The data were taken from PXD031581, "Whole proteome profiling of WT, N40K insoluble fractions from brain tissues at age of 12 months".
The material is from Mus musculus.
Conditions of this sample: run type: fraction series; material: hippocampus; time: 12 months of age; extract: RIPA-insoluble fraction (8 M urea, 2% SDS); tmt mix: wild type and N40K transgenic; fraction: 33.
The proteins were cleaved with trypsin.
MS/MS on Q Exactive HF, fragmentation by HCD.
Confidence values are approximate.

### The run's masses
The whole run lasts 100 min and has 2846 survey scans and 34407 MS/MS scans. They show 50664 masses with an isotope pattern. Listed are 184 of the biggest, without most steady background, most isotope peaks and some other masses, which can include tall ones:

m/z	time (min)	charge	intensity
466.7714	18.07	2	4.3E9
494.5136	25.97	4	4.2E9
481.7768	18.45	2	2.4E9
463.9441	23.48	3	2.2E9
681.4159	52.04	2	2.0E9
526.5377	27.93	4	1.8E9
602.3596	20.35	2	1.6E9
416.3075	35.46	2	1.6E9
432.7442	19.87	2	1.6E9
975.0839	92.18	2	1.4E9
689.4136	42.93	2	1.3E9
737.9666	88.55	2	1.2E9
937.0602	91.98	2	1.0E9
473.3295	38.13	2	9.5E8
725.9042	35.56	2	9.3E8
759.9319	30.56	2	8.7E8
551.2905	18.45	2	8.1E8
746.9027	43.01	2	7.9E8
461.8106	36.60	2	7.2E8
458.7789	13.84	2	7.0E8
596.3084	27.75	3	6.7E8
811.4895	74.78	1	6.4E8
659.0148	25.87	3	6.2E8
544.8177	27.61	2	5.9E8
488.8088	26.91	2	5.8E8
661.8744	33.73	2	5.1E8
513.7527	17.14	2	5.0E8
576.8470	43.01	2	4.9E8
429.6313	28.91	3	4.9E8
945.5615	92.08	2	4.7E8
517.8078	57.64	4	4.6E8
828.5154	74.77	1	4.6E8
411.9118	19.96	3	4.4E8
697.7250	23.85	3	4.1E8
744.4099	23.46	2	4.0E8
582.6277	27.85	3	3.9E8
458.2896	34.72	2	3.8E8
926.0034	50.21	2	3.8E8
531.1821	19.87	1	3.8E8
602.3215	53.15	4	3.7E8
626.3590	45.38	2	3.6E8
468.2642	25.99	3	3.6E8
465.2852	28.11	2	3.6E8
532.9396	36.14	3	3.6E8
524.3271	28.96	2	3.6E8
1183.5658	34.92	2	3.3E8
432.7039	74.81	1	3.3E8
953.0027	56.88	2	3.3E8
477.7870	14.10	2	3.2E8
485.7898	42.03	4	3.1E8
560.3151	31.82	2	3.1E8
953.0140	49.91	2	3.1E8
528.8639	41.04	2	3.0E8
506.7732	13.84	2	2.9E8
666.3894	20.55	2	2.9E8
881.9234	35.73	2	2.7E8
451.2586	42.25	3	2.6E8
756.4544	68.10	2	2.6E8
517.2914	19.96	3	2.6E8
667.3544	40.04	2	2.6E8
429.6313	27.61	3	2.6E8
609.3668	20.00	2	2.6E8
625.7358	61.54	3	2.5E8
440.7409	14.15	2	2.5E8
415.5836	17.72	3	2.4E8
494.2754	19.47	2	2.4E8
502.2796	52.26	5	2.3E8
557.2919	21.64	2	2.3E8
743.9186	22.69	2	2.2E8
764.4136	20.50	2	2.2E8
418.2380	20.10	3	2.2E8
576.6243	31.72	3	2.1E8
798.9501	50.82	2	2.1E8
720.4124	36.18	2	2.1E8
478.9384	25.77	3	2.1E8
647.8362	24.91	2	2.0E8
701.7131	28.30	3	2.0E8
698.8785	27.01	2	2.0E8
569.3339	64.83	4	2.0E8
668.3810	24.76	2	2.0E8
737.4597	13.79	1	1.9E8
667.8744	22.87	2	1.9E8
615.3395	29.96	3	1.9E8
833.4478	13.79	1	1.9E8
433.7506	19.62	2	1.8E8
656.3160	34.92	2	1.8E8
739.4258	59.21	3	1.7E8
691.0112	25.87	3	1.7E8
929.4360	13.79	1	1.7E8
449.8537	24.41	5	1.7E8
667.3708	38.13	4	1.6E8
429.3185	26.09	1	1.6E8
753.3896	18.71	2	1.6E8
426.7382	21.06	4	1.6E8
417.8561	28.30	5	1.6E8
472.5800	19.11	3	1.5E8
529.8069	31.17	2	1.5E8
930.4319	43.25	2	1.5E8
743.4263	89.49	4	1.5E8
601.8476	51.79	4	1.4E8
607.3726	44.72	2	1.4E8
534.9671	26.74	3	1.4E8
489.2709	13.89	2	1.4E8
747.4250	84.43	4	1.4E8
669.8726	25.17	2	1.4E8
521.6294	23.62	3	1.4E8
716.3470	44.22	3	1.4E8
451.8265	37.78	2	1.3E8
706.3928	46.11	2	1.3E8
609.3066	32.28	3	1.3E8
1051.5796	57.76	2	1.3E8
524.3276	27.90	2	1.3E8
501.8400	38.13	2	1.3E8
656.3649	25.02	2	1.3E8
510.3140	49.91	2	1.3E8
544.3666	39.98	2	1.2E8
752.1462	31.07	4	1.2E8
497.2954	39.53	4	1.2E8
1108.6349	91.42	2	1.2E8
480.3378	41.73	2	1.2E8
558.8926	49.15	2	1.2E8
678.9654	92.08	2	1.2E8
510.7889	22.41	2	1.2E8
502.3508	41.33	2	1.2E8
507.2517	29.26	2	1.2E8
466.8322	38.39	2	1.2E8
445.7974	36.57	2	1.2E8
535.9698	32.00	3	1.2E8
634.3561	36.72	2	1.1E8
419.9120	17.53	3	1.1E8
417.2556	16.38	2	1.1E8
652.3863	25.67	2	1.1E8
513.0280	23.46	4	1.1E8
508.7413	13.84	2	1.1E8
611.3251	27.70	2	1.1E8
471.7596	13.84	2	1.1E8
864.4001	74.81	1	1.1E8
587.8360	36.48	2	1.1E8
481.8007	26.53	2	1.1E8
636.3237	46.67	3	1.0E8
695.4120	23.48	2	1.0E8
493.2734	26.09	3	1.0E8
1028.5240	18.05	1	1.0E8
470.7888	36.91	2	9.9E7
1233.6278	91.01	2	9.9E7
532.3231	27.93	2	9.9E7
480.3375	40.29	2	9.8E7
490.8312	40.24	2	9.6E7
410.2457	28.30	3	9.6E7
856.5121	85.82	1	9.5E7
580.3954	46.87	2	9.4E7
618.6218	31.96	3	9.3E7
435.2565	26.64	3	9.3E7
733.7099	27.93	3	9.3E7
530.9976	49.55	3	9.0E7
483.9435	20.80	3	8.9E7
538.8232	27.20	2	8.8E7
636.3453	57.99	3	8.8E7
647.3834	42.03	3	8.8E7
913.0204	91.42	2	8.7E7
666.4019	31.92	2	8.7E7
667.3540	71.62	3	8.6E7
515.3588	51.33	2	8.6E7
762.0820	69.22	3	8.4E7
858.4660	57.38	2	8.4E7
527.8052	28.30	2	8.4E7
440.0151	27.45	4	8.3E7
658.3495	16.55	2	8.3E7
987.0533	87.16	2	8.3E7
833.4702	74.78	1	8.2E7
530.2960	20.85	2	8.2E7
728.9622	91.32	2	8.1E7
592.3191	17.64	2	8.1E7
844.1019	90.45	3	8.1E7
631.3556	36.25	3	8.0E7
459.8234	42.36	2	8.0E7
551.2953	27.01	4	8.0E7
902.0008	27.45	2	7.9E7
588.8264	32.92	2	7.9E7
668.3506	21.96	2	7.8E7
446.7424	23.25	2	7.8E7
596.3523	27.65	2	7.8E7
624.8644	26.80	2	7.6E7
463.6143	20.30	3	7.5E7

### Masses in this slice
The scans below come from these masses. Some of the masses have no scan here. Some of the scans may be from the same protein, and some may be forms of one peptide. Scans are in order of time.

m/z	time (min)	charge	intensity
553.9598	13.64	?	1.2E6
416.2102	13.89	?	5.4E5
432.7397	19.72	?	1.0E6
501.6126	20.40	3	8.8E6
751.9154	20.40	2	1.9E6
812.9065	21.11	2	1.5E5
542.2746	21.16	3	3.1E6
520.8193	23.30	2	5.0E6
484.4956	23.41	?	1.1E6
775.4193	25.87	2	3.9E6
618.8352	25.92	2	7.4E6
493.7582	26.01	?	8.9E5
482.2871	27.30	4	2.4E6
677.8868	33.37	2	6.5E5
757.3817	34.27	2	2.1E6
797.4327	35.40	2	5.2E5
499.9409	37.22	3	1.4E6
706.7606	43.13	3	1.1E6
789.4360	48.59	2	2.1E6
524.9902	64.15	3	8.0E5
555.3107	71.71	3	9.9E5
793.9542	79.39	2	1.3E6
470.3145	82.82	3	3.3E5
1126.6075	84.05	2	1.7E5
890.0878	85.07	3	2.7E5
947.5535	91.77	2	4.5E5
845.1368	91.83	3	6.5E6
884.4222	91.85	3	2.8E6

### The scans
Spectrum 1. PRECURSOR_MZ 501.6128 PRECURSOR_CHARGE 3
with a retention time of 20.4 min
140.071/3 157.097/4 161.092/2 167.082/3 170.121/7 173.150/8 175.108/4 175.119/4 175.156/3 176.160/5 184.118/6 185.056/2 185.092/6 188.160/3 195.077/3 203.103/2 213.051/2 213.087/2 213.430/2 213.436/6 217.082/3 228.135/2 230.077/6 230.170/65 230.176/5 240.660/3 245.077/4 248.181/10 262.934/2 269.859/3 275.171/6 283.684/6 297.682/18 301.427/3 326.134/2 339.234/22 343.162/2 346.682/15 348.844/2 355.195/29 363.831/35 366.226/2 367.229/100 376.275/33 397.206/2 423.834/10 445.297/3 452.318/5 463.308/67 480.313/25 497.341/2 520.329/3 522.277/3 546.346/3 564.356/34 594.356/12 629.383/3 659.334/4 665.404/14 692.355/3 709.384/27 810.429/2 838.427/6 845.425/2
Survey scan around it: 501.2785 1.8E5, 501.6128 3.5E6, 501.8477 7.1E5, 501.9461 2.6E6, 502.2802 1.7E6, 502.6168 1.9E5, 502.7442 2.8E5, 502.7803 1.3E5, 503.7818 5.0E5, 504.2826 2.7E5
Putative peptide: [TMT6plex]-HLNDETTSK[TMT6plex]
Chance of being right: 99%
Source protein: CYFIP-related Rac1 interactor B (Cyrib, Q921M7)
Explained peaks:
y1 376.275
y2 463.308
y3 564.356
y4 665.404
b1 367.229
b1^2 184.118
b2 480.313
b2^2 240.660
b3 594.356
b3^2 297.682
b4 709.384
b4^2 355.195
b5 838.427
y2-H2O 445.297
y3-H2O 546.346
b4-NH3 692.355
b4-NH3^2 346.682
a1 339.234
a2 452.318
a5 810.429
internal TT-CO 175.108
internal TT-H2O 185.092
internal TT 203.103
internal DE-CO 217.082
internal LN 228.135
internal ND 230.077
internal DE 245.077
internal LND 343.162
cleaved tag 230.170

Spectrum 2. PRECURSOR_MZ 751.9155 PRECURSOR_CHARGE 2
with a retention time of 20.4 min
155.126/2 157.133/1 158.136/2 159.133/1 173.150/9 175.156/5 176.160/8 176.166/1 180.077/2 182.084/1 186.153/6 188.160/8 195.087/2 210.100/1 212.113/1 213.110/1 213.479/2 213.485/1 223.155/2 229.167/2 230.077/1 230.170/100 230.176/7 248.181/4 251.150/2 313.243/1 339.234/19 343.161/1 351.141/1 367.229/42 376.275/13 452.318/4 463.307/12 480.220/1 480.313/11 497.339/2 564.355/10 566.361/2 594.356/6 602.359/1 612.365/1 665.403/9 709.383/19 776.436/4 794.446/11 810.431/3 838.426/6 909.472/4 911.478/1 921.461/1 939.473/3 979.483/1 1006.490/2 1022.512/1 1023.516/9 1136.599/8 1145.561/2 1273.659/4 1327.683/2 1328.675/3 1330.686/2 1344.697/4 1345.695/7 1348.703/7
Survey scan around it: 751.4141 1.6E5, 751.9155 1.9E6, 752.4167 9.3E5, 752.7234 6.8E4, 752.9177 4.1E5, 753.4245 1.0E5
The same neutral mass as scan 1, at another charge and at about the same time. Recurring here: that scan's b2, b3, b4, b5, y1, y2, y3 and y4.
Putative peptide: [TMT6plex]-HLNDETTSK[TMT6plex]
Chance of being right: 99%
Source protein: CYFIP-related Rac1 interactor B (Cyrib, Q921M7)
Explained peaks:
y1 376.275
y2 463.307
y3 564.355
y4 665.403
y5 794.446
y6 909.472
y7 1023.516
y8 1136.599
b1 367.229
b2 480.313
b3 594.356
b4 709.383
b5 838.426
b6 939.473
y5-H2O 776.436
y7-NH3 1006.490
b6-H2O 921.461
b7-H2O 1022.512
a1 339.234
a2 452.318
a3 566.361
a5 810.431
a6 911.478
internal ND 230.077
internal LND 343.161
cleaved tag 230.170

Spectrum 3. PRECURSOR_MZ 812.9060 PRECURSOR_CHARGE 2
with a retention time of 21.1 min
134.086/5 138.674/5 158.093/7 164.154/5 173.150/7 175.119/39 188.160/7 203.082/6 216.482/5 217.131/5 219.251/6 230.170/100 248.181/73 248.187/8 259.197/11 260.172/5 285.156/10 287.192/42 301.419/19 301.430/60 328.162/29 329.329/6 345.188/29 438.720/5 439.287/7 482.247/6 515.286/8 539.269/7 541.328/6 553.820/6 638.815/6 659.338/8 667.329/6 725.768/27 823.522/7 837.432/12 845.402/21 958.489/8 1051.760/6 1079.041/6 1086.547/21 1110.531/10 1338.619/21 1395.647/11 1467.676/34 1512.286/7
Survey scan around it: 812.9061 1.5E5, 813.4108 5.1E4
Putative peptide: [TMT6plex]-GPMGSEGIQGHP[Oxidation]GR
Chance of being right: 75%
Source protein: Type IV collagen alpha 6 chain (Col4a6, Q9ESQ1), if the peptide is right
Explained peaks:
y1 175.119
y3 345.188
y4 482.247
y5 539.269
y6 667.329
y8 837.432
y11 1110.531
y13 1338.619
b1 287.192
b3 515.286
b5 659.338
b7 845.402
b8 958.489
b9 1086.547
y1-NH3 158.093
y3-NH3 328.162
a1 259.197
cleaved tag 230.170

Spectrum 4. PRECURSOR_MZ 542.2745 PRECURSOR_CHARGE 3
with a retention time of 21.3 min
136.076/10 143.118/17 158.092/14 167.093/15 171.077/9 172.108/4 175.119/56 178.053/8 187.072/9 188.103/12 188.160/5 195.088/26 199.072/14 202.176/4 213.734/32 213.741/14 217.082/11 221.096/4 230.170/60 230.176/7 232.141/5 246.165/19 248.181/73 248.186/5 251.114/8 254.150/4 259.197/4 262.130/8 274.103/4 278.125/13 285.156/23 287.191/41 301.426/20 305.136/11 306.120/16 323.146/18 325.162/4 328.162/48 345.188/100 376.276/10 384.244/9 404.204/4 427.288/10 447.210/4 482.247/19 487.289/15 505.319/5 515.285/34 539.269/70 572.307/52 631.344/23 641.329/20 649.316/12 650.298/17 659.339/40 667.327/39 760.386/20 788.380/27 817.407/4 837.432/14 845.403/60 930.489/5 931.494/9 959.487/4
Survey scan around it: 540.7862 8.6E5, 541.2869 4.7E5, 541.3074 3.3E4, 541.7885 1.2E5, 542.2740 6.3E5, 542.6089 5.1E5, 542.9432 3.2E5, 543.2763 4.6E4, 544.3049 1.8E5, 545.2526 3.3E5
Putative peptide: [TMT6plex]-GPMGSEGIQGHP[Oxidation]GR
Chance of being right: 75%
Source protein: Type IV collagen alpha 6 chain (Col4a6, Q9ESQ1), if the peptide is right
Explained peaks:
y1 175.119
y2 232.141
y3 345.188
y4 482.247
y5 539.269
y6 667.327
y8 837.432
b1 287.191
b2 384.244
b3 515.285
b4 572.307
b5 659.339
b6 788.380
b7 845.403
y1-NH3 158.092
y3-NH3 328.162
y6-NH3 650.298
b5-H2O 641.329
a1 259.197
a3 487.289
a5 631.344
a6 760.386
a7 817.407
internal GH-CO 167.093
internal P[Oxidation]G 171.077
internal EG 187.072
internal GH 195.088
internal SE-H2O 199.072
internal SE 217.082
internal HP[Oxidation] 251.114
internal GSE 274.103
internal QGH 323.146
cleaved tag 230.170

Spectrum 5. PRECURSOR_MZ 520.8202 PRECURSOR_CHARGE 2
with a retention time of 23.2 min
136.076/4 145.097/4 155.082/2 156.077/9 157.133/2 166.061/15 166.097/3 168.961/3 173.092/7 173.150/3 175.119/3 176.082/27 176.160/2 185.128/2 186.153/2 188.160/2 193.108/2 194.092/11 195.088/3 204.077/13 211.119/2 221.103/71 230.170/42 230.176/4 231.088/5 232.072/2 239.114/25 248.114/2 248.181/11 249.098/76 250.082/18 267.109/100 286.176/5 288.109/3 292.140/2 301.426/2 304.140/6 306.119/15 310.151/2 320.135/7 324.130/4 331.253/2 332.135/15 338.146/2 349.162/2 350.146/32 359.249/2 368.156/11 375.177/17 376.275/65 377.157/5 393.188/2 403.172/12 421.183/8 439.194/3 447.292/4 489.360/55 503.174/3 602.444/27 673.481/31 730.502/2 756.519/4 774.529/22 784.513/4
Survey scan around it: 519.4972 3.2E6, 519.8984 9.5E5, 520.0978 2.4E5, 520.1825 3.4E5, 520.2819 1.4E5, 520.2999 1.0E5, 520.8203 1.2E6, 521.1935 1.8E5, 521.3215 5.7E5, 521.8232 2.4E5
Putative peptide: EHTALLK[TMT6plex]
Chance of being right: 98%
Source protein: Large ribosomal subunit protein eL33 (Rpl35a, O55142)
Explained peaks:
y1 376.275
y2 489.360
y3 602.444
y4 673.481
y5 774.529
b2 267.109
b3 368.156
b4 439.194
y1-NH3 359.249
y5-H2O 756.519
y6-H2O^2 447.292
b2-H2O 249.098
b3-H2O 350.146
b4-H2O 421.183
a2 239.114
internal TA-CO 145.097
internal TA-H2O 155.082
internal AL-CO 157.133
internal TA 173.092
internal AL 185.128
internal TAL 286.176
internal HTA-H2O 292.140
internal HTA 310.151
cleaved tag 230.170

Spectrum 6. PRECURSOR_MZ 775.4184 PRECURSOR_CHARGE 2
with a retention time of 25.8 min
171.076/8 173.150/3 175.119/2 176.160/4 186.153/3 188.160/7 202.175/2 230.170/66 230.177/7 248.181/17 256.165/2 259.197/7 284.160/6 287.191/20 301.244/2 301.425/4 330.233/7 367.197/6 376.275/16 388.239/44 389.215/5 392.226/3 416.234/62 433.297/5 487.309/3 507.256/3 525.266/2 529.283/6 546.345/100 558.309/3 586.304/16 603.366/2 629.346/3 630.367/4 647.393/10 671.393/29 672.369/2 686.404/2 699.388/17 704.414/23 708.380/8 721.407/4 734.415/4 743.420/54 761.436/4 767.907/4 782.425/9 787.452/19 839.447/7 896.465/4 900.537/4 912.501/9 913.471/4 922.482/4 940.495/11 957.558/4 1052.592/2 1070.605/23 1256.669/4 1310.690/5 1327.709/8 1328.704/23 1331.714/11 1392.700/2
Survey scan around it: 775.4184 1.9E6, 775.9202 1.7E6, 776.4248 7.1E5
Putative peptide: [TMT6plex]-GEP[Oxidation]GLM[Oxidation]GTP[Oxidation]GK[TMT6plex]
Chance of being right: 90%
Source protein: Type IV collagen alpha 6 chain (Col4a6, Q9ESQ1)
Explained peaks:
y1 376.275
y2 433.297
y3 546.345
y4 647.393
y5 704.414
b1 287.191
b2 416.234
b3 529.283
b4 586.304
b5 699.388
y4-NH3 630.367
y5-H2O 686.404
y6-CH4SO 787.452
y7-CH4SO 900.537
y8-CH4SO 957.558
y9-CH4SO 1070.605
b6-CH4SO 782.425
b7-CH4SO 839.447
b8-CH4SO 940.495
a1 259.197
a2 388.239
a4 558.309
a5 671.393
p-CH4SO^2 743.420
internal P[Oxidation]G 171.076
internal P[Oxidation]GL 284.160
cleaved tag 230.170

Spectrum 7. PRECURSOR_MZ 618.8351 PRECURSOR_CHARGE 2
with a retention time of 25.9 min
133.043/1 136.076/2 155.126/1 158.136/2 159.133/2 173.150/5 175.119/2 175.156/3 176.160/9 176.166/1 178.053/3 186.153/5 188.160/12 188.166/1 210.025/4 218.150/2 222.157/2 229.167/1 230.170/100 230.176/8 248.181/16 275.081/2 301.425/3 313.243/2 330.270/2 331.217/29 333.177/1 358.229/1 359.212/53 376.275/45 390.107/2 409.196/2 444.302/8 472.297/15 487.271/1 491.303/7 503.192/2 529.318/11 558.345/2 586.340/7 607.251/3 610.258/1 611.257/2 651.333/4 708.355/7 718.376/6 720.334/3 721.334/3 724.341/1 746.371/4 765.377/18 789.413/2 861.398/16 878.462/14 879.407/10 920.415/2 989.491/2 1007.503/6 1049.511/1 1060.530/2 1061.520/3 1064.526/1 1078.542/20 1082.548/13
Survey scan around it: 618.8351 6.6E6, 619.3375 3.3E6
Putative peptide: [TMT6plex]-ELGGC[Carbamidomethyl]DK[TMT6plex]
Chance of being right: 99%
Source protein: Adenylate kinase isoenzyme 5 (Ak5, Q920P5)
Explained peaks:
y1 376.275
y2 491.303
y3 651.333
y4 708.355
y5 765.377
y6 878.462
b1 359.212
b2 472.297
b3 529.318
b4 586.340
b5 746.371
b6 861.398
a1 331.217
a2 444.302
a4 558.345
a5 718.376
internal GGC[Carbamidomethyl] 275.081
internal GGC[Carbamidomethyl]D 390.107
Imm-C(cam) 133.043
cleaved tag 230.170

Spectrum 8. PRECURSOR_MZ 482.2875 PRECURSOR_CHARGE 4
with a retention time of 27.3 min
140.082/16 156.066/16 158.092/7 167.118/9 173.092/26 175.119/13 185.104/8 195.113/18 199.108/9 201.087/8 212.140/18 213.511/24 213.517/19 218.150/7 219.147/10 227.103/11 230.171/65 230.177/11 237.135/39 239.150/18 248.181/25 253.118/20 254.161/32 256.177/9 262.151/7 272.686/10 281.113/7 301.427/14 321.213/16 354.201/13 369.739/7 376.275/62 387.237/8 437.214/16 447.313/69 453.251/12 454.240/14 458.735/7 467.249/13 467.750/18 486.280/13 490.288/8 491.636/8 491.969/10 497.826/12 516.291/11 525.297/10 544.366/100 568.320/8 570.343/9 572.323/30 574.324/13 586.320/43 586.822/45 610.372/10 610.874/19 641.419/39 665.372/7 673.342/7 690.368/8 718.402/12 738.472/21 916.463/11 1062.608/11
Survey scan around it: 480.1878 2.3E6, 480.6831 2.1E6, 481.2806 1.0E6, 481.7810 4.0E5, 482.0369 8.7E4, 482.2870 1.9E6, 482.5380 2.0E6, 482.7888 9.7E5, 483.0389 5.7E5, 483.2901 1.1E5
Putative peptide: [TMT6plex]-EPSAK[TMT6plex]AADGPPAK[TMT6plex]
Chance of being right: 70%
Source protein: F-box only protein 31 (Fbxo31, Q3TQF0), if the peptide is right
Explained peaks:
y1 376.275
y2 447.313
y3 544.366
y3^2 272.686
y4 641.419
y4^2 321.213
cleaved tag 230.171

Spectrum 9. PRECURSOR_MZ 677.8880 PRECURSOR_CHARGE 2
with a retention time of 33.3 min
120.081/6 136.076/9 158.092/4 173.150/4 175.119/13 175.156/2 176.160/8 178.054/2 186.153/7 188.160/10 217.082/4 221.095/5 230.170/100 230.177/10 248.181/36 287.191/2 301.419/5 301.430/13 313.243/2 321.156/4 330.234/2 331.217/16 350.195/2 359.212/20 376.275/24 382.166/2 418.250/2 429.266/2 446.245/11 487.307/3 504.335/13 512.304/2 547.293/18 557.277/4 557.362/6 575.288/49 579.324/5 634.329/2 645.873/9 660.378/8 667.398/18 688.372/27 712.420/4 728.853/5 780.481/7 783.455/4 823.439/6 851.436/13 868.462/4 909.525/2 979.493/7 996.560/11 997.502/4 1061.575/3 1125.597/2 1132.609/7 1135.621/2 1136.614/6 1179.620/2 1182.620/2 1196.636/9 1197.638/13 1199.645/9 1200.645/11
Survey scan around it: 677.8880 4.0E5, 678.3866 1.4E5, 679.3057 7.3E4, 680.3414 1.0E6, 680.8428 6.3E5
Putative peptide: [TMT6plex]-ESELYQK[TMT6plex]
Chance of being right: 99%
Source protein: DNA polymerase delta catalytic subunit (Pold1, P52431)
Explained peaks:
y1 376.275
y2 504.335
y3 667.398
y4 780.481
y5 909.525
y6 996.560
b1 359.212
b2 446.245
b3 575.288
b4 688.372
b5 851.436
b6 979.493
y2-NH3 487.307
b3-H2O 557.277
a1 331.217
a2 418.250
a3 547.293
a4 660.378
a5 823.439
internal SE 217.082
Imm-Y 136.076
cleaved tag 230.170

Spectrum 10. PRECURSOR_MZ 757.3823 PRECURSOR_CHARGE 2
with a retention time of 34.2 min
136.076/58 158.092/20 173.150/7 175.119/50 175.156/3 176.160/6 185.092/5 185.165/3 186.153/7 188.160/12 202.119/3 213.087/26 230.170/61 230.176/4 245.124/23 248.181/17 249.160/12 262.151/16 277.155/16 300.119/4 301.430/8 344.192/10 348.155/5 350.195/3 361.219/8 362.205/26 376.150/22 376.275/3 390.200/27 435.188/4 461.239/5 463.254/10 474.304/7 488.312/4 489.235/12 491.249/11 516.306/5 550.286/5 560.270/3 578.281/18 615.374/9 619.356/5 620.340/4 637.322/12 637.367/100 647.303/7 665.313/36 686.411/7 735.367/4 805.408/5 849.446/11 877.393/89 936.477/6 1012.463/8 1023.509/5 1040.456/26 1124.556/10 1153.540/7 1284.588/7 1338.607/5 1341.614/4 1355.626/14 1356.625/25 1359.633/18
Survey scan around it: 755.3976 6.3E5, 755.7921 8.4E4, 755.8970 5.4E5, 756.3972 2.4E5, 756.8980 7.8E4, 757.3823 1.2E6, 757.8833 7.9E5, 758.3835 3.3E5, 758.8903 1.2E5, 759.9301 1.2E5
Putative peptide: [TMT6plex]-C[Carbamidomethyl]TSSPDYLVSR
Chance of being right: 99%
Source protein: Huntingtin-interacting protein 1-related protein (Hip1r, Q9JKY5)
Explained peaks:
y1 175.119
y2 262.151
y3 361.219
y4 474.304
y5 637.367
y7 849.446
y8 936.477
y9 1023.509
y10 1124.556
b1 390.200
b2 491.249
b3 578.281
b4 665.313
b6 877.393
b7 1040.456
b8 1153.540
y1-NH3 158.092
y2-NH3 245.124
y3-NH3 344.192
y5-H2O 619.356
y5-NH3 620.340
y6-NH3 735.367
b3-H2O 560.270
b4-H2O 647.303
a1 362.205
a2 463.254
a3 550.286
a4 637.322
a7 1012.463
internal SP 185.092
internal PD 213.087
internal YL-CO 249.160
internal YL 277.155
internal SPD 300.119
internal PDY 376.150
internal PDYL 489.235
Imm-Y 136.076
cleaved tag 230.170

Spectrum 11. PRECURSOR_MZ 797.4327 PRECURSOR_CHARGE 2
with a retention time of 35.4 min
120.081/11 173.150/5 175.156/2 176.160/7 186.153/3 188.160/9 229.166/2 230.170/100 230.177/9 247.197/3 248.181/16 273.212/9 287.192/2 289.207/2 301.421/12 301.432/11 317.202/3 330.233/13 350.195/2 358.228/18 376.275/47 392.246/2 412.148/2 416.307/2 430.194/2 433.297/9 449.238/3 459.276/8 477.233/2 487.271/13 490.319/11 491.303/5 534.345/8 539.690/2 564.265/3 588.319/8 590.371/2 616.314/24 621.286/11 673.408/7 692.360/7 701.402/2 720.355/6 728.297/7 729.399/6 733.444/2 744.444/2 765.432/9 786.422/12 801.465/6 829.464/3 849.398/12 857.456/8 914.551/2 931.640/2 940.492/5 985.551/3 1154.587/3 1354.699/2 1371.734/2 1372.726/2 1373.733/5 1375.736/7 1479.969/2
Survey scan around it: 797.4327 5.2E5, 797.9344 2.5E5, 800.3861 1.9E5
Putative peptide: [TMT6plex]-QEELGAM[Oxidation]VDK[TMT6plex]
Chance of being right: 99%
Source protein: Huntingtin-interacting protein 1-related protein (Hip1r, Q9JKY5)
Explained peaks:
y1 376.275
y2 491.303
y3 590.371
b1 358.228
b2 487.271
b3 616.314
b4 729.399
b5 786.422
b6 857.456
y4-CH4SO 673.408
y5-CH4SO 744.444
y6-CH4SO 801.465
y7-CH4SO 914.551
b7-CH4SO 940.492
b9-CH4SO 1154.587
a1 330.233
a2 459.276
a3 588.319
a4 701.402
a6 829.464
p-CH4SO^2 765.432
cleaved tag 230.170

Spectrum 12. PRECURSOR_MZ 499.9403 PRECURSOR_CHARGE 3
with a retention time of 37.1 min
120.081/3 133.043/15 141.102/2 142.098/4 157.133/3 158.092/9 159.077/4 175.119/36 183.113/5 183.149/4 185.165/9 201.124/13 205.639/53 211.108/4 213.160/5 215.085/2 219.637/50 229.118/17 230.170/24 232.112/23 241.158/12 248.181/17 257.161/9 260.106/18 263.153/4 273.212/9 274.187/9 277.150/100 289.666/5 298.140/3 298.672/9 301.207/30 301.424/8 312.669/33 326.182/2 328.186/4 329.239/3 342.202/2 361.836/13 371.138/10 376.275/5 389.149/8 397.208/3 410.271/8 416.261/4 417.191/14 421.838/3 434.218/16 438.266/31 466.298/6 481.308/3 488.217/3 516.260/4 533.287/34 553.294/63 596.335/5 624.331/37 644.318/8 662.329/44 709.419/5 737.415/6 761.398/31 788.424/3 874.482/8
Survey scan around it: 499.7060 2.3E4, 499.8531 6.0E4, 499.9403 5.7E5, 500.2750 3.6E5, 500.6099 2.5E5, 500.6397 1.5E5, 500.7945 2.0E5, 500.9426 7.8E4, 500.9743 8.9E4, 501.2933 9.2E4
Putative peptide: [TMT6plex]-AHDALVEVC[Carbamidomethyl]VR
Chance of being right: 99%
Source protein: Plexin-A1 (Plxna1, P70206)
Explained peaks:
y1 175.119
y2 274.187
y3 434.218
y4 533.287
y5 662.329
y6 761.398
y7 874.482
b1 301.207
b2 438.266
b2^2 219.637
b3 553.294
b3^2 277.150
b4 624.331
b4^2 312.669
b5 737.415
y1-NH3 158.092
y2-NH3 257.161
y3-NH3 417.191
y4-NH3 516.260
y5-H2O 644.318
a1 273.212
a2 410.271
a4 596.335
a5 709.419
internal LV-CO 185.165
internal VE-CO 201.124
internal VE-H2O 211.108
internal LV 213.160
internal VE 229.118
internal VC[Carbamidomethyl]-CO 232.112
internal VC[Carbamidomethyl] 260.106
internal VEV 328.186
internal LVE 342.202
internal EVC[Carbamidomethyl]-H2O 371.138
internal EVC[Carbamidomethyl] 389.149
internal VEVC[Carbamidomethyl] 488.217
Imm-C(cam) 133.043
cleaved tag 230.170

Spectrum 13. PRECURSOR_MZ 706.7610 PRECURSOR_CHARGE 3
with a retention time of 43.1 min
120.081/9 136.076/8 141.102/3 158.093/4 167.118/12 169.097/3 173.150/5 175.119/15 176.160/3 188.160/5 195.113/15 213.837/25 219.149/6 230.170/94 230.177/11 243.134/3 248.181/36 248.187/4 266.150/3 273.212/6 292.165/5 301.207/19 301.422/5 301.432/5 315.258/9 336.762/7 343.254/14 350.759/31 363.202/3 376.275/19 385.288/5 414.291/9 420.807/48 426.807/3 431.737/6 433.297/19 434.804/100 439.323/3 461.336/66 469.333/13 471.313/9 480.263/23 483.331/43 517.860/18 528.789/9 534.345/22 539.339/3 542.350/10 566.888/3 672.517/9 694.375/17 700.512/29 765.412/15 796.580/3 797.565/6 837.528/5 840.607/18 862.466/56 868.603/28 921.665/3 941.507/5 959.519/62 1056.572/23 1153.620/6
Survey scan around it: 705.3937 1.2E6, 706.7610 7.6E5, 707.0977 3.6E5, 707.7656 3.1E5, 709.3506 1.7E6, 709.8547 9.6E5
Putative peptide: [TMT6plex]-LK[TMT6plex]PAPPPPPAC[Carbamidomethyl]TGK[TMT6plex]
Chance of being right: 99%
Source protein: Tyrosine-protein kinase ABL1 (Abl1, P00520)
Explained peaks:
y1 376.275
y2 433.297
y3 534.345
y4 694.375
y5 765.412
y6 862.466
y6^2 431.737
y7 959.519
y7^2 480.263
y8 1056.572
y8^2 528.789
y9 1153.620
b1 343.254
b2 700.512
b2^2 350.759
b3 797.565
b4 868.603
b4^2 434.804
b5^2 483.331
y7-H2O 941.507
a1 315.258
a2 672.517
a4 840.607
internal PA-CO 141.102
internal PP-CO 167.118
internal PA 169.097
internal PP 195.113
internal PAP 266.150
internal PPP 292.165
internal PAPP 363.202
cleaved tag 230.170

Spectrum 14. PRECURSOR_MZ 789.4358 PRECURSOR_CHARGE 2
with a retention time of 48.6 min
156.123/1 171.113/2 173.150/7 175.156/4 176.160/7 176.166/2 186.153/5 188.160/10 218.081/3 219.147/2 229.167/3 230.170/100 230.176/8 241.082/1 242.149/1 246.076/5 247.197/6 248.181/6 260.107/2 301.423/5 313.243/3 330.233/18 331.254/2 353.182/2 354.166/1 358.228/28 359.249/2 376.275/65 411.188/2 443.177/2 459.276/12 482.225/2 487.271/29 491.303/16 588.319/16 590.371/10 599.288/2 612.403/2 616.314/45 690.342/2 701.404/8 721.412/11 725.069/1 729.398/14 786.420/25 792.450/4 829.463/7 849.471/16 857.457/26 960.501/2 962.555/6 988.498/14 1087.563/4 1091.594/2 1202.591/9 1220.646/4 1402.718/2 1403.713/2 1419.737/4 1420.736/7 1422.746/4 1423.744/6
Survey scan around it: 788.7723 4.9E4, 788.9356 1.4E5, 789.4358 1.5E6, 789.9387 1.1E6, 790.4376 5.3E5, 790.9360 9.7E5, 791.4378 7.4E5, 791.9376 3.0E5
Against scan 11, the neutral mass is about 15.99 Da lighter. The peaks in common include scan 11's b2, b3, b4, b5, b6, y1, y2 and y3.
Putative peptide: [TMT6plex]-QEELGAMVDK[TMT6plex]
Chance of being right: 99%
Source protein: Huntingtin-interacting protein 1-related protein (Hip1r, Q9JKY5)
Explained peaks:
y1 376.275
y2 491.303
y3 590.371
y4 721.412
y5 792.450
y6 849.471
y7 962.555
y8 1091.594
y9 1220.646
b1 358.228
b2 487.271
b3 616.314
b4 729.398
b5 786.420
b6 857.457
b7 988.498
b8 1087.563
b9 1202.591
y1-NH3 359.249
b3-NH3 599.288
a1 330.233
a2 459.276
a3 588.319
a4 701.404
a6 829.463
a7 960.501
internal LG 171.113
internal LGA 242.149
internal GAM 260.107
cleaved tag 230.170

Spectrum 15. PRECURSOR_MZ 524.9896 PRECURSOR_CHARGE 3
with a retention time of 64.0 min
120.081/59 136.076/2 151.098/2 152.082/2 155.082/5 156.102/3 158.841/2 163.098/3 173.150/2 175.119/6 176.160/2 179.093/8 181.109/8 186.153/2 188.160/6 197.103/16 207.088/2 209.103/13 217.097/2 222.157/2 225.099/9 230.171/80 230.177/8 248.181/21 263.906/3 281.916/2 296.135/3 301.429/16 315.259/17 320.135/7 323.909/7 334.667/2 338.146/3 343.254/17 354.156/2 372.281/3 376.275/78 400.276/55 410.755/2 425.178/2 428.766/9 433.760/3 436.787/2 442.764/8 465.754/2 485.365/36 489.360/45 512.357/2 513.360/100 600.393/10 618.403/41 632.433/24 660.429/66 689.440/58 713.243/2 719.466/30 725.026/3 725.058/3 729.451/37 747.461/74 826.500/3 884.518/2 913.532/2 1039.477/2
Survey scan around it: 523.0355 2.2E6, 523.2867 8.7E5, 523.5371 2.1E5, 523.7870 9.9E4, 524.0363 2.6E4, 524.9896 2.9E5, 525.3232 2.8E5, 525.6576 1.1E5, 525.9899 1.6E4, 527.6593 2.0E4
Putative peptide: [TMT6plex]-IGLFSHAEIK[TMT6plex]
Chance of being right: 99%
Source protein: U3 small nucleolar RNA-associated protein 6 homolog (Utp6, Q8VCY6)
Explained peaks:
y1 376.275
y2 489.360
y3 618.403
y4 689.440
y5 826.500
y6 913.532
b1 343.254
b2 400.276
b3 513.360
b4 660.429
b5 747.461
b6 884.518
b6^2 442.764
y3-H2O 600.393
b5-H2O 729.451
b6-H2O^2 433.760
a1 315.259
a2 372.281
a3 485.365
a4 632.433
a5 719.466
internal HA-CO 181.109
internal SH-CO 197.103
internal SH-H2O 207.088
internal HA 209.103
internal SH 225.099
internal SHA 296.135
internal HAE-H2O 320.135
internal HAE 338.146
internal SHAE 425.178
Imm-F 120.081
cleaved tag 230.171

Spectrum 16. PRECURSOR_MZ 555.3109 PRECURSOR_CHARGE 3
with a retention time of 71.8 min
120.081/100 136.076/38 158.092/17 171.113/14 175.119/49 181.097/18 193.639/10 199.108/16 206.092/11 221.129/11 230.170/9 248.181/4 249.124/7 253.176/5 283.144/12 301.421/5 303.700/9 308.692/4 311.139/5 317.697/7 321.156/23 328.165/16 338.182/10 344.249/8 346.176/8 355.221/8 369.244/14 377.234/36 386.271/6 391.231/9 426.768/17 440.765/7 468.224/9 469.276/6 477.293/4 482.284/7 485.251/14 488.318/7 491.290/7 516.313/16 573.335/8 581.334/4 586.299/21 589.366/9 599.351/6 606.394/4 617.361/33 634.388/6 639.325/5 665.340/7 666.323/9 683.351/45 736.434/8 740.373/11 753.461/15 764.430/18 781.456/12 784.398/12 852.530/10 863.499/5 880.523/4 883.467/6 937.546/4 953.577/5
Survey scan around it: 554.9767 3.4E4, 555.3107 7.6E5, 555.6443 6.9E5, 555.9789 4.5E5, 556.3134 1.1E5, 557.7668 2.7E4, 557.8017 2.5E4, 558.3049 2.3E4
Putative peptide: [TMT6plex]-RFTFVTPTFYR
Chance of being right: 99%
Source protein: Plexin-A1 (Plxna1, P70206)
Explained peaks:
y1 175.119
y2 338.182
y3 485.251
y4 586.299
y5 683.351
y6 784.398
y7 883.467
b1 386.271
b1^2 193.639
b3 634.388
b3^2 317.697
b4 781.456
b4^2 391.231
b5 880.523
b5^2 440.765
b6^2 491.290
y1-NH3 158.092
y2-NH3 321.156
y3-NH3 468.224
y5-H2O 665.340
y5-NH3 666.323
b2-NH3 516.313
b3-NH3 617.361
b3-H2O^2 308.692
b4-NH3 764.430
b5-NH3 863.499
b6-H2O^2 482.284
b8-H2O^2 581.334
a3 606.394
a4 753.461
a5 852.530
internal TP-CO 171.113
internal TP-H2O 181.097
internal TP 199.108
internal FT-CO 221.129
internal FT 249.124
internal FY-CO 283.144
internal FY 311.139
internal PTF-H2O 328.165
internal PTF 346.176
Imm-F 120.081
Imm-Y 136.076
cleaved tag 230.170

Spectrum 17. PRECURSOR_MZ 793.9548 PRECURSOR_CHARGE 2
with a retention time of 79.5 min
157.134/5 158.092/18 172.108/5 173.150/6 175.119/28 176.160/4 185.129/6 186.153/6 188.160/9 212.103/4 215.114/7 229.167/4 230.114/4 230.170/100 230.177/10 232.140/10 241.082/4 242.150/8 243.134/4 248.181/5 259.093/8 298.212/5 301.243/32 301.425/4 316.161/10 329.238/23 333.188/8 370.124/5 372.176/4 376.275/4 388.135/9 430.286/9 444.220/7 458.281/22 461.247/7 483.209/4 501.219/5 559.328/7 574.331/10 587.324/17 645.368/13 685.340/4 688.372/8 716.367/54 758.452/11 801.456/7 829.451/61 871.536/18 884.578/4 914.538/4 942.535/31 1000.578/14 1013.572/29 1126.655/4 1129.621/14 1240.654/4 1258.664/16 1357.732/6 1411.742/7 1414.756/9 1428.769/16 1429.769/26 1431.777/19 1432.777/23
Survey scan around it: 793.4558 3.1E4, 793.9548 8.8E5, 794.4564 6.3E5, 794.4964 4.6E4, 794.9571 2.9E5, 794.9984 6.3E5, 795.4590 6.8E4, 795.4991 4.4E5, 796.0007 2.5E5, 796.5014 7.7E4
Putative peptide: [TMT6plex]-VEEELLALQTGR
Chance of being right: 99%
Source protein: Isoform 2 of Serine/threonine-protein kinase TAO2 (Taok2, Q6ZQ29-2) (or a close relative)
Explained peaks:
y1 175.119
y2 232.140
y3 333.188
y4 461.247
y5 574.331
y6 645.368
y7 758.452
y8 871.536
y9 1000.578
y10 1129.621
y11 1258.664
b1 329.238
b2 458.281
b3 587.324
b4 716.367
b5 829.451
b6 942.535
b7 1013.572
b8 1126.655
y1-NH3 158.092
y2-NH3 215.114
y3-NH3 316.161
y4-NH3 444.220
y11-H2O 1240.654
a1 301.243
a2 430.286
a3 559.328
a4 688.372
a5 801.456
a6 914.538
internal LA-CO 157.134
internal LA 185.129
internal QT-H2O 212.103
internal QT 230.114
internal EE-H2O 241.082
internal LQ 242.150
internal EL 243.134
internal EE 259.093
internal LLA 298.212
internal EEE-H2O 370.124
internal EEL 372.176
internal EEE 388.135
internal EEEL 501.219
cleaved tag 230.170

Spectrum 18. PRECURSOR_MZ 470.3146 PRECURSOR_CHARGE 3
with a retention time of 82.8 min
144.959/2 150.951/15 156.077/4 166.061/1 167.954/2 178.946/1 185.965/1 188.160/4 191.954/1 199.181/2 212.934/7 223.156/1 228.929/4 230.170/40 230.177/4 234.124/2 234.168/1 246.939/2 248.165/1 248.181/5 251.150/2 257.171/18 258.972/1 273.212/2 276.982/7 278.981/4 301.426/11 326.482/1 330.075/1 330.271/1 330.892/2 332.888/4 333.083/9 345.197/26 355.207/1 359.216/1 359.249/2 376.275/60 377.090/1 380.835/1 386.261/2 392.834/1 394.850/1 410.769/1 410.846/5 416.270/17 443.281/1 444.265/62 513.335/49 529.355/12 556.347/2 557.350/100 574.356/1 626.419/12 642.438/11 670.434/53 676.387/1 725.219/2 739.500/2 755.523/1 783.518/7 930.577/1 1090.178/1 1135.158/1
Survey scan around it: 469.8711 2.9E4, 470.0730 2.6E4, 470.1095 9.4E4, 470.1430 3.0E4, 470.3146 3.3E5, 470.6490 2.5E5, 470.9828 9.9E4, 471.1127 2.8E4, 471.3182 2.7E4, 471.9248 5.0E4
Putative peptide: [TMT6plex]-DVLILLHK[TMT6plex]
Chance of being right: 99%
Source protein: Nucleolar pre-ribosomal-associated protein 1 (Urb1, Q571H0)
Explained peaks:
y1 376.275
y2 513.335
y2^2 257.171
y3 626.419
y4 739.500
b1 345.197
b2 444.265
b3 557.350
b4 670.434
b5 783.518
y1-NH3 359.249
a2 416.270
a3 529.355
a4 642.438
a5 755.523
internal LH-CO 223.156
internal LH 251.150
cleaved tag 230.170

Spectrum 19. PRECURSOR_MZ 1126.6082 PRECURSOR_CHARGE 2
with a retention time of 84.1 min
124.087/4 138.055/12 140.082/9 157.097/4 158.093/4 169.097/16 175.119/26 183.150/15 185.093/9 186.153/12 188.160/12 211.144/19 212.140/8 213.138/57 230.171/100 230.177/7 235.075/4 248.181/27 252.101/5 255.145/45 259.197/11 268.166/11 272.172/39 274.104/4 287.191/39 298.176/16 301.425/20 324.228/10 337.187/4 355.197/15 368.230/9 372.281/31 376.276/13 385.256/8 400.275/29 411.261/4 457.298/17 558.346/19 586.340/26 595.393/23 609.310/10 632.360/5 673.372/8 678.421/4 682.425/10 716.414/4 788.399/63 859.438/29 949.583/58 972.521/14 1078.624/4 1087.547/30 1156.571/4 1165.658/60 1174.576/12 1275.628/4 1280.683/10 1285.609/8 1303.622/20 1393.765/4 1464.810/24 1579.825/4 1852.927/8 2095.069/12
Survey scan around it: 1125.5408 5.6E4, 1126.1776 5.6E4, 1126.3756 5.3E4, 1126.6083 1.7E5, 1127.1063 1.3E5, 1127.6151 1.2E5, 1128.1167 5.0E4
Putative peptide: [TMT6plex]-GLGESDALDSEPAVSPLLPR
Chance of being right: 99%
Source protein: Tyrosine-protein kinase ABL1 (Abl1, P00520)
Explained peaks:
y1 175.119
y2 272.172
y3 385.256
y5 595.393
y6 682.425
y9 949.583
y10 1078.624
y11 1165.658
y12 1280.683
y13 1393.765
y14 1464.810
y15 1579.825
y18 1852.927
b1 287.191
b2 400.275
b3 457.298
b4 586.340
b5 673.372
b6 788.399
b7 859.438
b8 972.521
b9 1087.547
b10 1174.576
b11 1303.622
y1-NH3 158.093
y2-NH3 255.145
y3-NH3 368.230
b10-H2O 1156.571
b11-H2O 1285.609
a1 259.197
a2 372.281
a4 558.346
a11 1275.628
internal SP-CO 157.097
internal PA 169.097
internal PL-CO 183.150
internal SP 185.093
internal PL 211.144
internal PAV 268.166
internal GES 274.104
internal SPL 298.176
internal PLL 324.228
internal PAVS 355.197
internal SPLL 411.261
cleaved tag 230.171

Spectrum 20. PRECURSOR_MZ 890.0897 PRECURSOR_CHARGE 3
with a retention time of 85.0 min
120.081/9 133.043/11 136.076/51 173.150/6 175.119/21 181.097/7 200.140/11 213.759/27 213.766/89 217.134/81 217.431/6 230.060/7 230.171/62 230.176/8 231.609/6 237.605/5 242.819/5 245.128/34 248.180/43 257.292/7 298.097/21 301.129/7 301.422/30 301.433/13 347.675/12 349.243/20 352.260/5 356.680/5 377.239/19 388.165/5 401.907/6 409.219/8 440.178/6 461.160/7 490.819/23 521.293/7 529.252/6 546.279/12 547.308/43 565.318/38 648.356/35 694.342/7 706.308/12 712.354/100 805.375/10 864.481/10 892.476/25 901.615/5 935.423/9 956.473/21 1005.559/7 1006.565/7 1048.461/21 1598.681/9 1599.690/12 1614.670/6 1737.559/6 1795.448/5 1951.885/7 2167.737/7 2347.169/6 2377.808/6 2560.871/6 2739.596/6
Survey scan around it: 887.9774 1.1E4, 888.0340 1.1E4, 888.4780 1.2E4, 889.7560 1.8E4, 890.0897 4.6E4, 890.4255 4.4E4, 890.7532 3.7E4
Putative peptide: [TMT6plex]-FSTM[Oxidation]PFIYC[Carbamidomethyl]NINEVC[Carbamidomethyl]HYAR as its M+1 isotope
Chance of being right: 98%
Source protein: Type IV collagen alpha 6 chain (Col4a6, Q9ESQ1)
Explained peaks:
y1 175.119
y3 409.219
y4 546.279
y5 706.308
y6 805.375
y8 1048.461
y12 1598.681
b1 377.239
b3 565.318
b4 712.354
b6 956.473
y4-NH3 529.252
b3-H2O 547.308
b4-CH4SO 648.356
b4-H2O 694.342
b6-CH4SO 892.476
b7-CH4SO 1005.559
a1 349.243
internal C[Carbamidomethyl]NI 388.165
internal C[Carbamidomethyl]HY 461.160
Imm-F 120.081
Imm-C(cam) 133.043
Imm-Y 136.076
cleaved tag 230.171
b7-CH4SO iso1 1006.565
y12 iso1 1599.690

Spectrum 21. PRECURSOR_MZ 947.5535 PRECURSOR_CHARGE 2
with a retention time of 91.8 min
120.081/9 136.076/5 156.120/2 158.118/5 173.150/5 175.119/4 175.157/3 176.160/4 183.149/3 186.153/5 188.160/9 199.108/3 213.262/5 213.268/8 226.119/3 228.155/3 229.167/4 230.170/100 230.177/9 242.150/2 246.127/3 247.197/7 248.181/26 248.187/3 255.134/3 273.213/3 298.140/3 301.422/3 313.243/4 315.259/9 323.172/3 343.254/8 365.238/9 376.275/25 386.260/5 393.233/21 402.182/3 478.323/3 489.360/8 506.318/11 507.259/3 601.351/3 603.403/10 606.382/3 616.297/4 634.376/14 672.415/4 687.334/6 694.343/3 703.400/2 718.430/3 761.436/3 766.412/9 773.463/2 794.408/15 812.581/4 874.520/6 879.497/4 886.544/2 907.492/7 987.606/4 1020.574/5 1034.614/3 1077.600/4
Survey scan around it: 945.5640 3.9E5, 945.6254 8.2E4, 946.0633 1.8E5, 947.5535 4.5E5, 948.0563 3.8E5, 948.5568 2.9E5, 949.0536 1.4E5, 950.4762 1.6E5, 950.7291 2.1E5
Putative peptide: [TMT6plex]-YLQC[Carbamidomethyl]ILGVDNIK[TMT6plex]
Chance of being right: 99%
Source protein: Asparaginyl-tRNA synthetase (Nars2, Q8BGV0)
Explained peaks:
y1 376.275
y2 489.360
y3 603.403
y4 718.430
y6 874.520
y7 987.606
b1 393.233
b2 506.318
b3 634.376
b4 794.408
b5 907.492
b6 1020.574
b7 1077.600
a1 365.238
a2 478.323
a3 606.382
a4 766.412
a5 879.497
internal LQC[Carbamidomethyl] 402.182
Imm-Y 136.076
cleaved tag 230.170

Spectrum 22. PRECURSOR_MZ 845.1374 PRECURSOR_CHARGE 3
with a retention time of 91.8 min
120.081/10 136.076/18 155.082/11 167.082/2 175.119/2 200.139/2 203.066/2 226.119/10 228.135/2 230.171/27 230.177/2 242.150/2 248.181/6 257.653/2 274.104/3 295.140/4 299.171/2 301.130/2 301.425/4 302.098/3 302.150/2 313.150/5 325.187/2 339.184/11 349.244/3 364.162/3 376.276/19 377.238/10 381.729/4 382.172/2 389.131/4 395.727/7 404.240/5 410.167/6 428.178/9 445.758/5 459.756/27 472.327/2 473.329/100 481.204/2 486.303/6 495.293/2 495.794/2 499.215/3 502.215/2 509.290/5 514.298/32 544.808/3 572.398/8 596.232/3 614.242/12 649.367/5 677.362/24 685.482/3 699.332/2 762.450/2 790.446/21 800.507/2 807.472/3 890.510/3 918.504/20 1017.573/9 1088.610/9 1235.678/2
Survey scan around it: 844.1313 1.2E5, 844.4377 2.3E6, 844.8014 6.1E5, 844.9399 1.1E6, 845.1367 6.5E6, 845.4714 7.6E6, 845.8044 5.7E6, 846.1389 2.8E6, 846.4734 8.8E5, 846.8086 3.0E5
Putative peptide: [TMT6plex]-FHYLQVAFPGASDADLVPK[TMT6plex]
Chance of being right: 99%
Source protein: ArfGAP with dual PH domains 1 (Adap1, E9PY16)
Explained peaks:
y1 376.276
y2 473.329
y3 572.398
y4 685.482
y5 800.507
b1 377.238
b2 514.298
b2^2 257.653
b3 677.362
b3^2 339.184
b4 790.446
b4^2 395.727
b5 918.504
b5^2 459.756
b6 1017.573
b6^2 509.290
b7 1088.610
b7^2 544.808
b8 1235.678
a1 349.244
a2 486.303
a3 649.367
a4 762.450
a5 890.510
internal PG 155.082
internal QV-CO 200.139
internal SD 203.066
internal PGA 226.119
internal QV 228.135
internal LQ 242.150
internal ASD 274.104
internal QVA 299.171
internal HY 301.130
internal DAD 302.098
internal FPG 302.150
internal PGAS 313.150
internal SDAD 389.131
internal PGASD 428.178
internal PGASDA 499.215
Imm-F 120.081
Imm-Y 136.076
cleaved tag 230.171

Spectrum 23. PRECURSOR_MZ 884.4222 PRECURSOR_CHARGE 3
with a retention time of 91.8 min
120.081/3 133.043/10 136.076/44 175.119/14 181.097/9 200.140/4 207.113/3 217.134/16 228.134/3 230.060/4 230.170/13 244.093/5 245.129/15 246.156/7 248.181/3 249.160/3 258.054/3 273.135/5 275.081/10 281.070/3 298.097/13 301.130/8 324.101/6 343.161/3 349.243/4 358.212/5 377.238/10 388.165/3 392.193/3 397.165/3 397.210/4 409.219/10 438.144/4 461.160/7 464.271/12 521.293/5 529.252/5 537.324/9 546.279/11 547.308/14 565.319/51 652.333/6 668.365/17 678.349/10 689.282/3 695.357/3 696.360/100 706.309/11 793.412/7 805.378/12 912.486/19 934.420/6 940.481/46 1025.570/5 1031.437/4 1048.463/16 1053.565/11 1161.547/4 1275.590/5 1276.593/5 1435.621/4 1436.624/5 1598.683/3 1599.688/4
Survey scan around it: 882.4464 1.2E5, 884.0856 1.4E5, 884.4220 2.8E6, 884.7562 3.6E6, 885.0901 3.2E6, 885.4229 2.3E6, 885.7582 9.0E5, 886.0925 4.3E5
Putative peptide: [TMT6plex]-FSTMPFIYC[Carbamidomethyl]NINEVC[Carbamidomethyl]HYAR
Chance of being right: 99%
Source protein: Type IV collagen alpha 6 chain (Col4a6, Q9ESQ1)
Explained peaks:
y1 175.119
y2 246.156
y3 409.219
y4 546.279
y5 706.309
y6 805.378
y7 934.420
y8 1048.463
y9 1161.547
y10 1275.590
y11 1435.621
y12 1598.683
b1 377.238
b2 464.271
b3 565.319
b4 696.360
b5 793.412
b6 940.481
b7 1053.565
y3-NH3 392.193
y4-NH3 529.252
y5-NH3 689.282
y8-NH3 1031.437
b3-H2O 547.308
b4-H2O 678.349
a1 349.243
a3 537.324
a4 668.365
a6 912.486
a7 1025.570
internal NI-CO 200.140
internal PF-CO 217.134
internal NI 228.134
internal NE 244.093
internal PF 245.129
internal HY-CO 273.135
internal C[Carbamidomethyl]N 275.081
internal C[Carbamidomethyl]H 298.097
internal HY 301.130
internal YC[Carbamidomethyl] 324.101
internal NEV 343.161
internal PFI 358.212
internal C[Carbamidomethyl]NI 388.165
internal VC[Carbamidomethyl]H 397.165
internal YC[Carbamidomethyl]N 438.144
internal C[Carbamidomethyl]HY 461.160
Imm-F 120.081
Imm-C(cam) 133.043
Imm-Y 136.076
cleaved tag 230.170
y10 iso1 1276.593
y11 iso1 1436.624
y12 iso1 1599.688

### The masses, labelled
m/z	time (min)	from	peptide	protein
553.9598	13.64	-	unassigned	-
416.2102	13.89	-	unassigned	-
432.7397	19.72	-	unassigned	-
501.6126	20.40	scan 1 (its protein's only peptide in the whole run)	[TMT6plex]-HLNDETTSK[TMT6plex]	Cyrib (rests on one peptide)
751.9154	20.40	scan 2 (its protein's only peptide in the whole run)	[TMT6plex]-HLNDETTSK[TMT6plex]	Cyrib (rests on one peptide)
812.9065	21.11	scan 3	[TMT6plex]-GPMGSEGIQGHP[Oxidation]GR (uncertain)	Col4a6, if the peptide is right
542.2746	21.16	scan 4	[TMT6plex]-GPMGSEGIQGHP[Oxidation]GR (uncertain)	Col4a6, if the peptide is right
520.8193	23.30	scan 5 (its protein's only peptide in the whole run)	EHTALLK[TMT6plex]	Rpl35a (rests on one peptide)
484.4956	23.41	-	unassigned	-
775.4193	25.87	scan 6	[TMT6plex]-GEP[Oxidation]GLM[Oxidation]GTP[Oxidation]GK[TMT6plex]	Col4a6
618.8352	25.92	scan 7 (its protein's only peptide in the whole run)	[TMT6plex]-ELGGC[Carbamidomethyl]DK[TMT6plex]	Ak5 (rests on one peptide)
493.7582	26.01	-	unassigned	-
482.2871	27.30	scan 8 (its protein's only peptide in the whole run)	[TMT6plex]-EPSAK[TMT6plex]AADGPPAK[TMT6plex] (uncertain)	Fbxo31, if the peptide is right (rests on one peptide)
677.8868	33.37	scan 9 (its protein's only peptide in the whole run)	[TMT6plex]-ESELYQK[TMT6plex]	Pold1 (rests on one peptide)
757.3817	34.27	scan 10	[TMT6plex]-C[Carbamidomethyl]TSSPDYLVSR	Hip1r
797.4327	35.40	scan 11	[TMT6plex]-QEELGAM[Oxidation]VDK[TMT6plex]	Hip1r
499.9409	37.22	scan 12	[TMT6plex]-AHDALVEVC[Carbamidomethyl]VR	Plxna1
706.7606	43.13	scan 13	[TMT6plex]-LK[TMT6plex]PAPPPPPAC[Carbamidomethyl]TGK[TMT6plex]	Abl1
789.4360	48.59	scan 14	[TMT6plex]-QEELGAMVDK[TMT6plex]	Hip1r
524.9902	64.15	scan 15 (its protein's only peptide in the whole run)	[TMT6plex]-IGLFSHAEIK[TMT6plex]	Utp6 (rests on one peptide)
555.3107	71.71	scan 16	[TMT6plex]-RFTFVTPTFYR	Plxna1
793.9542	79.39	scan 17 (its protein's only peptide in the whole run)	[TMT6plex]-VEEELLALQTGR	Taok2 (or a close relative) (rests on one peptide)
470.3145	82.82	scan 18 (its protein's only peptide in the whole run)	[TMT6plex]-DVLILLHK[TMT6plex]	Urb1 (rests on one peptide)
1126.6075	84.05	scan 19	[TMT6plex]-GLGESDALDSEPAVSPLLPR	Abl1
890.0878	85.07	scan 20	[TMT6plex]-FSTM[Oxidation]PFIYC[Carbamidomethyl]NINEVC[Carbamidomethyl]HYAR as its M+1 isotope	Col4a6
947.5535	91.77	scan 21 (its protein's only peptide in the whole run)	[TMT6plex]-YLQC[Carbamidomethyl]ILGVDNIK[TMT6plex]	Nars2 (rests on one peptide)
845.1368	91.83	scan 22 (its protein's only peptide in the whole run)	[TMT6plex]-FHYLQVAFPGASDADLVPK[TMT6plex]	Adap1 (rests on one peptide)
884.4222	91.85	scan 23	[TMT6plex]-FSTMPFIYC[Carbamidomethyl]NINEVC[Carbamidomethyl]HYAR	Col4a6

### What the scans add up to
- Scans 6, 20 and 23: 2 peptides of Type IV collagen alpha 6 chain (Col4a6, Q9ESQ1). These scans cover residues 1328-1338 and 1519-1537 of its 1691 residues. Scans 3 and 4 may belong here too.
- Scans 10, 11 and 14: 2 peptides of Huntingtin-interacting protein 1-related protein (Hip1r, Q9JKY5). These scans cover residues 650-660 and 776-785 of its 1068 residues.
- Scans 12 and 16: 2 peptides of Plexin-A1 (Plxna1, P70206). These scans cover residues 930-940 and 953-963 of its 1894 residues.
- Scans 13 and 19: 2 peptides of Tyrosine-protein kinase ABL1 (Abl1, P00520). These scans cover residues 555-574 and 889-902 of its 1123 residues.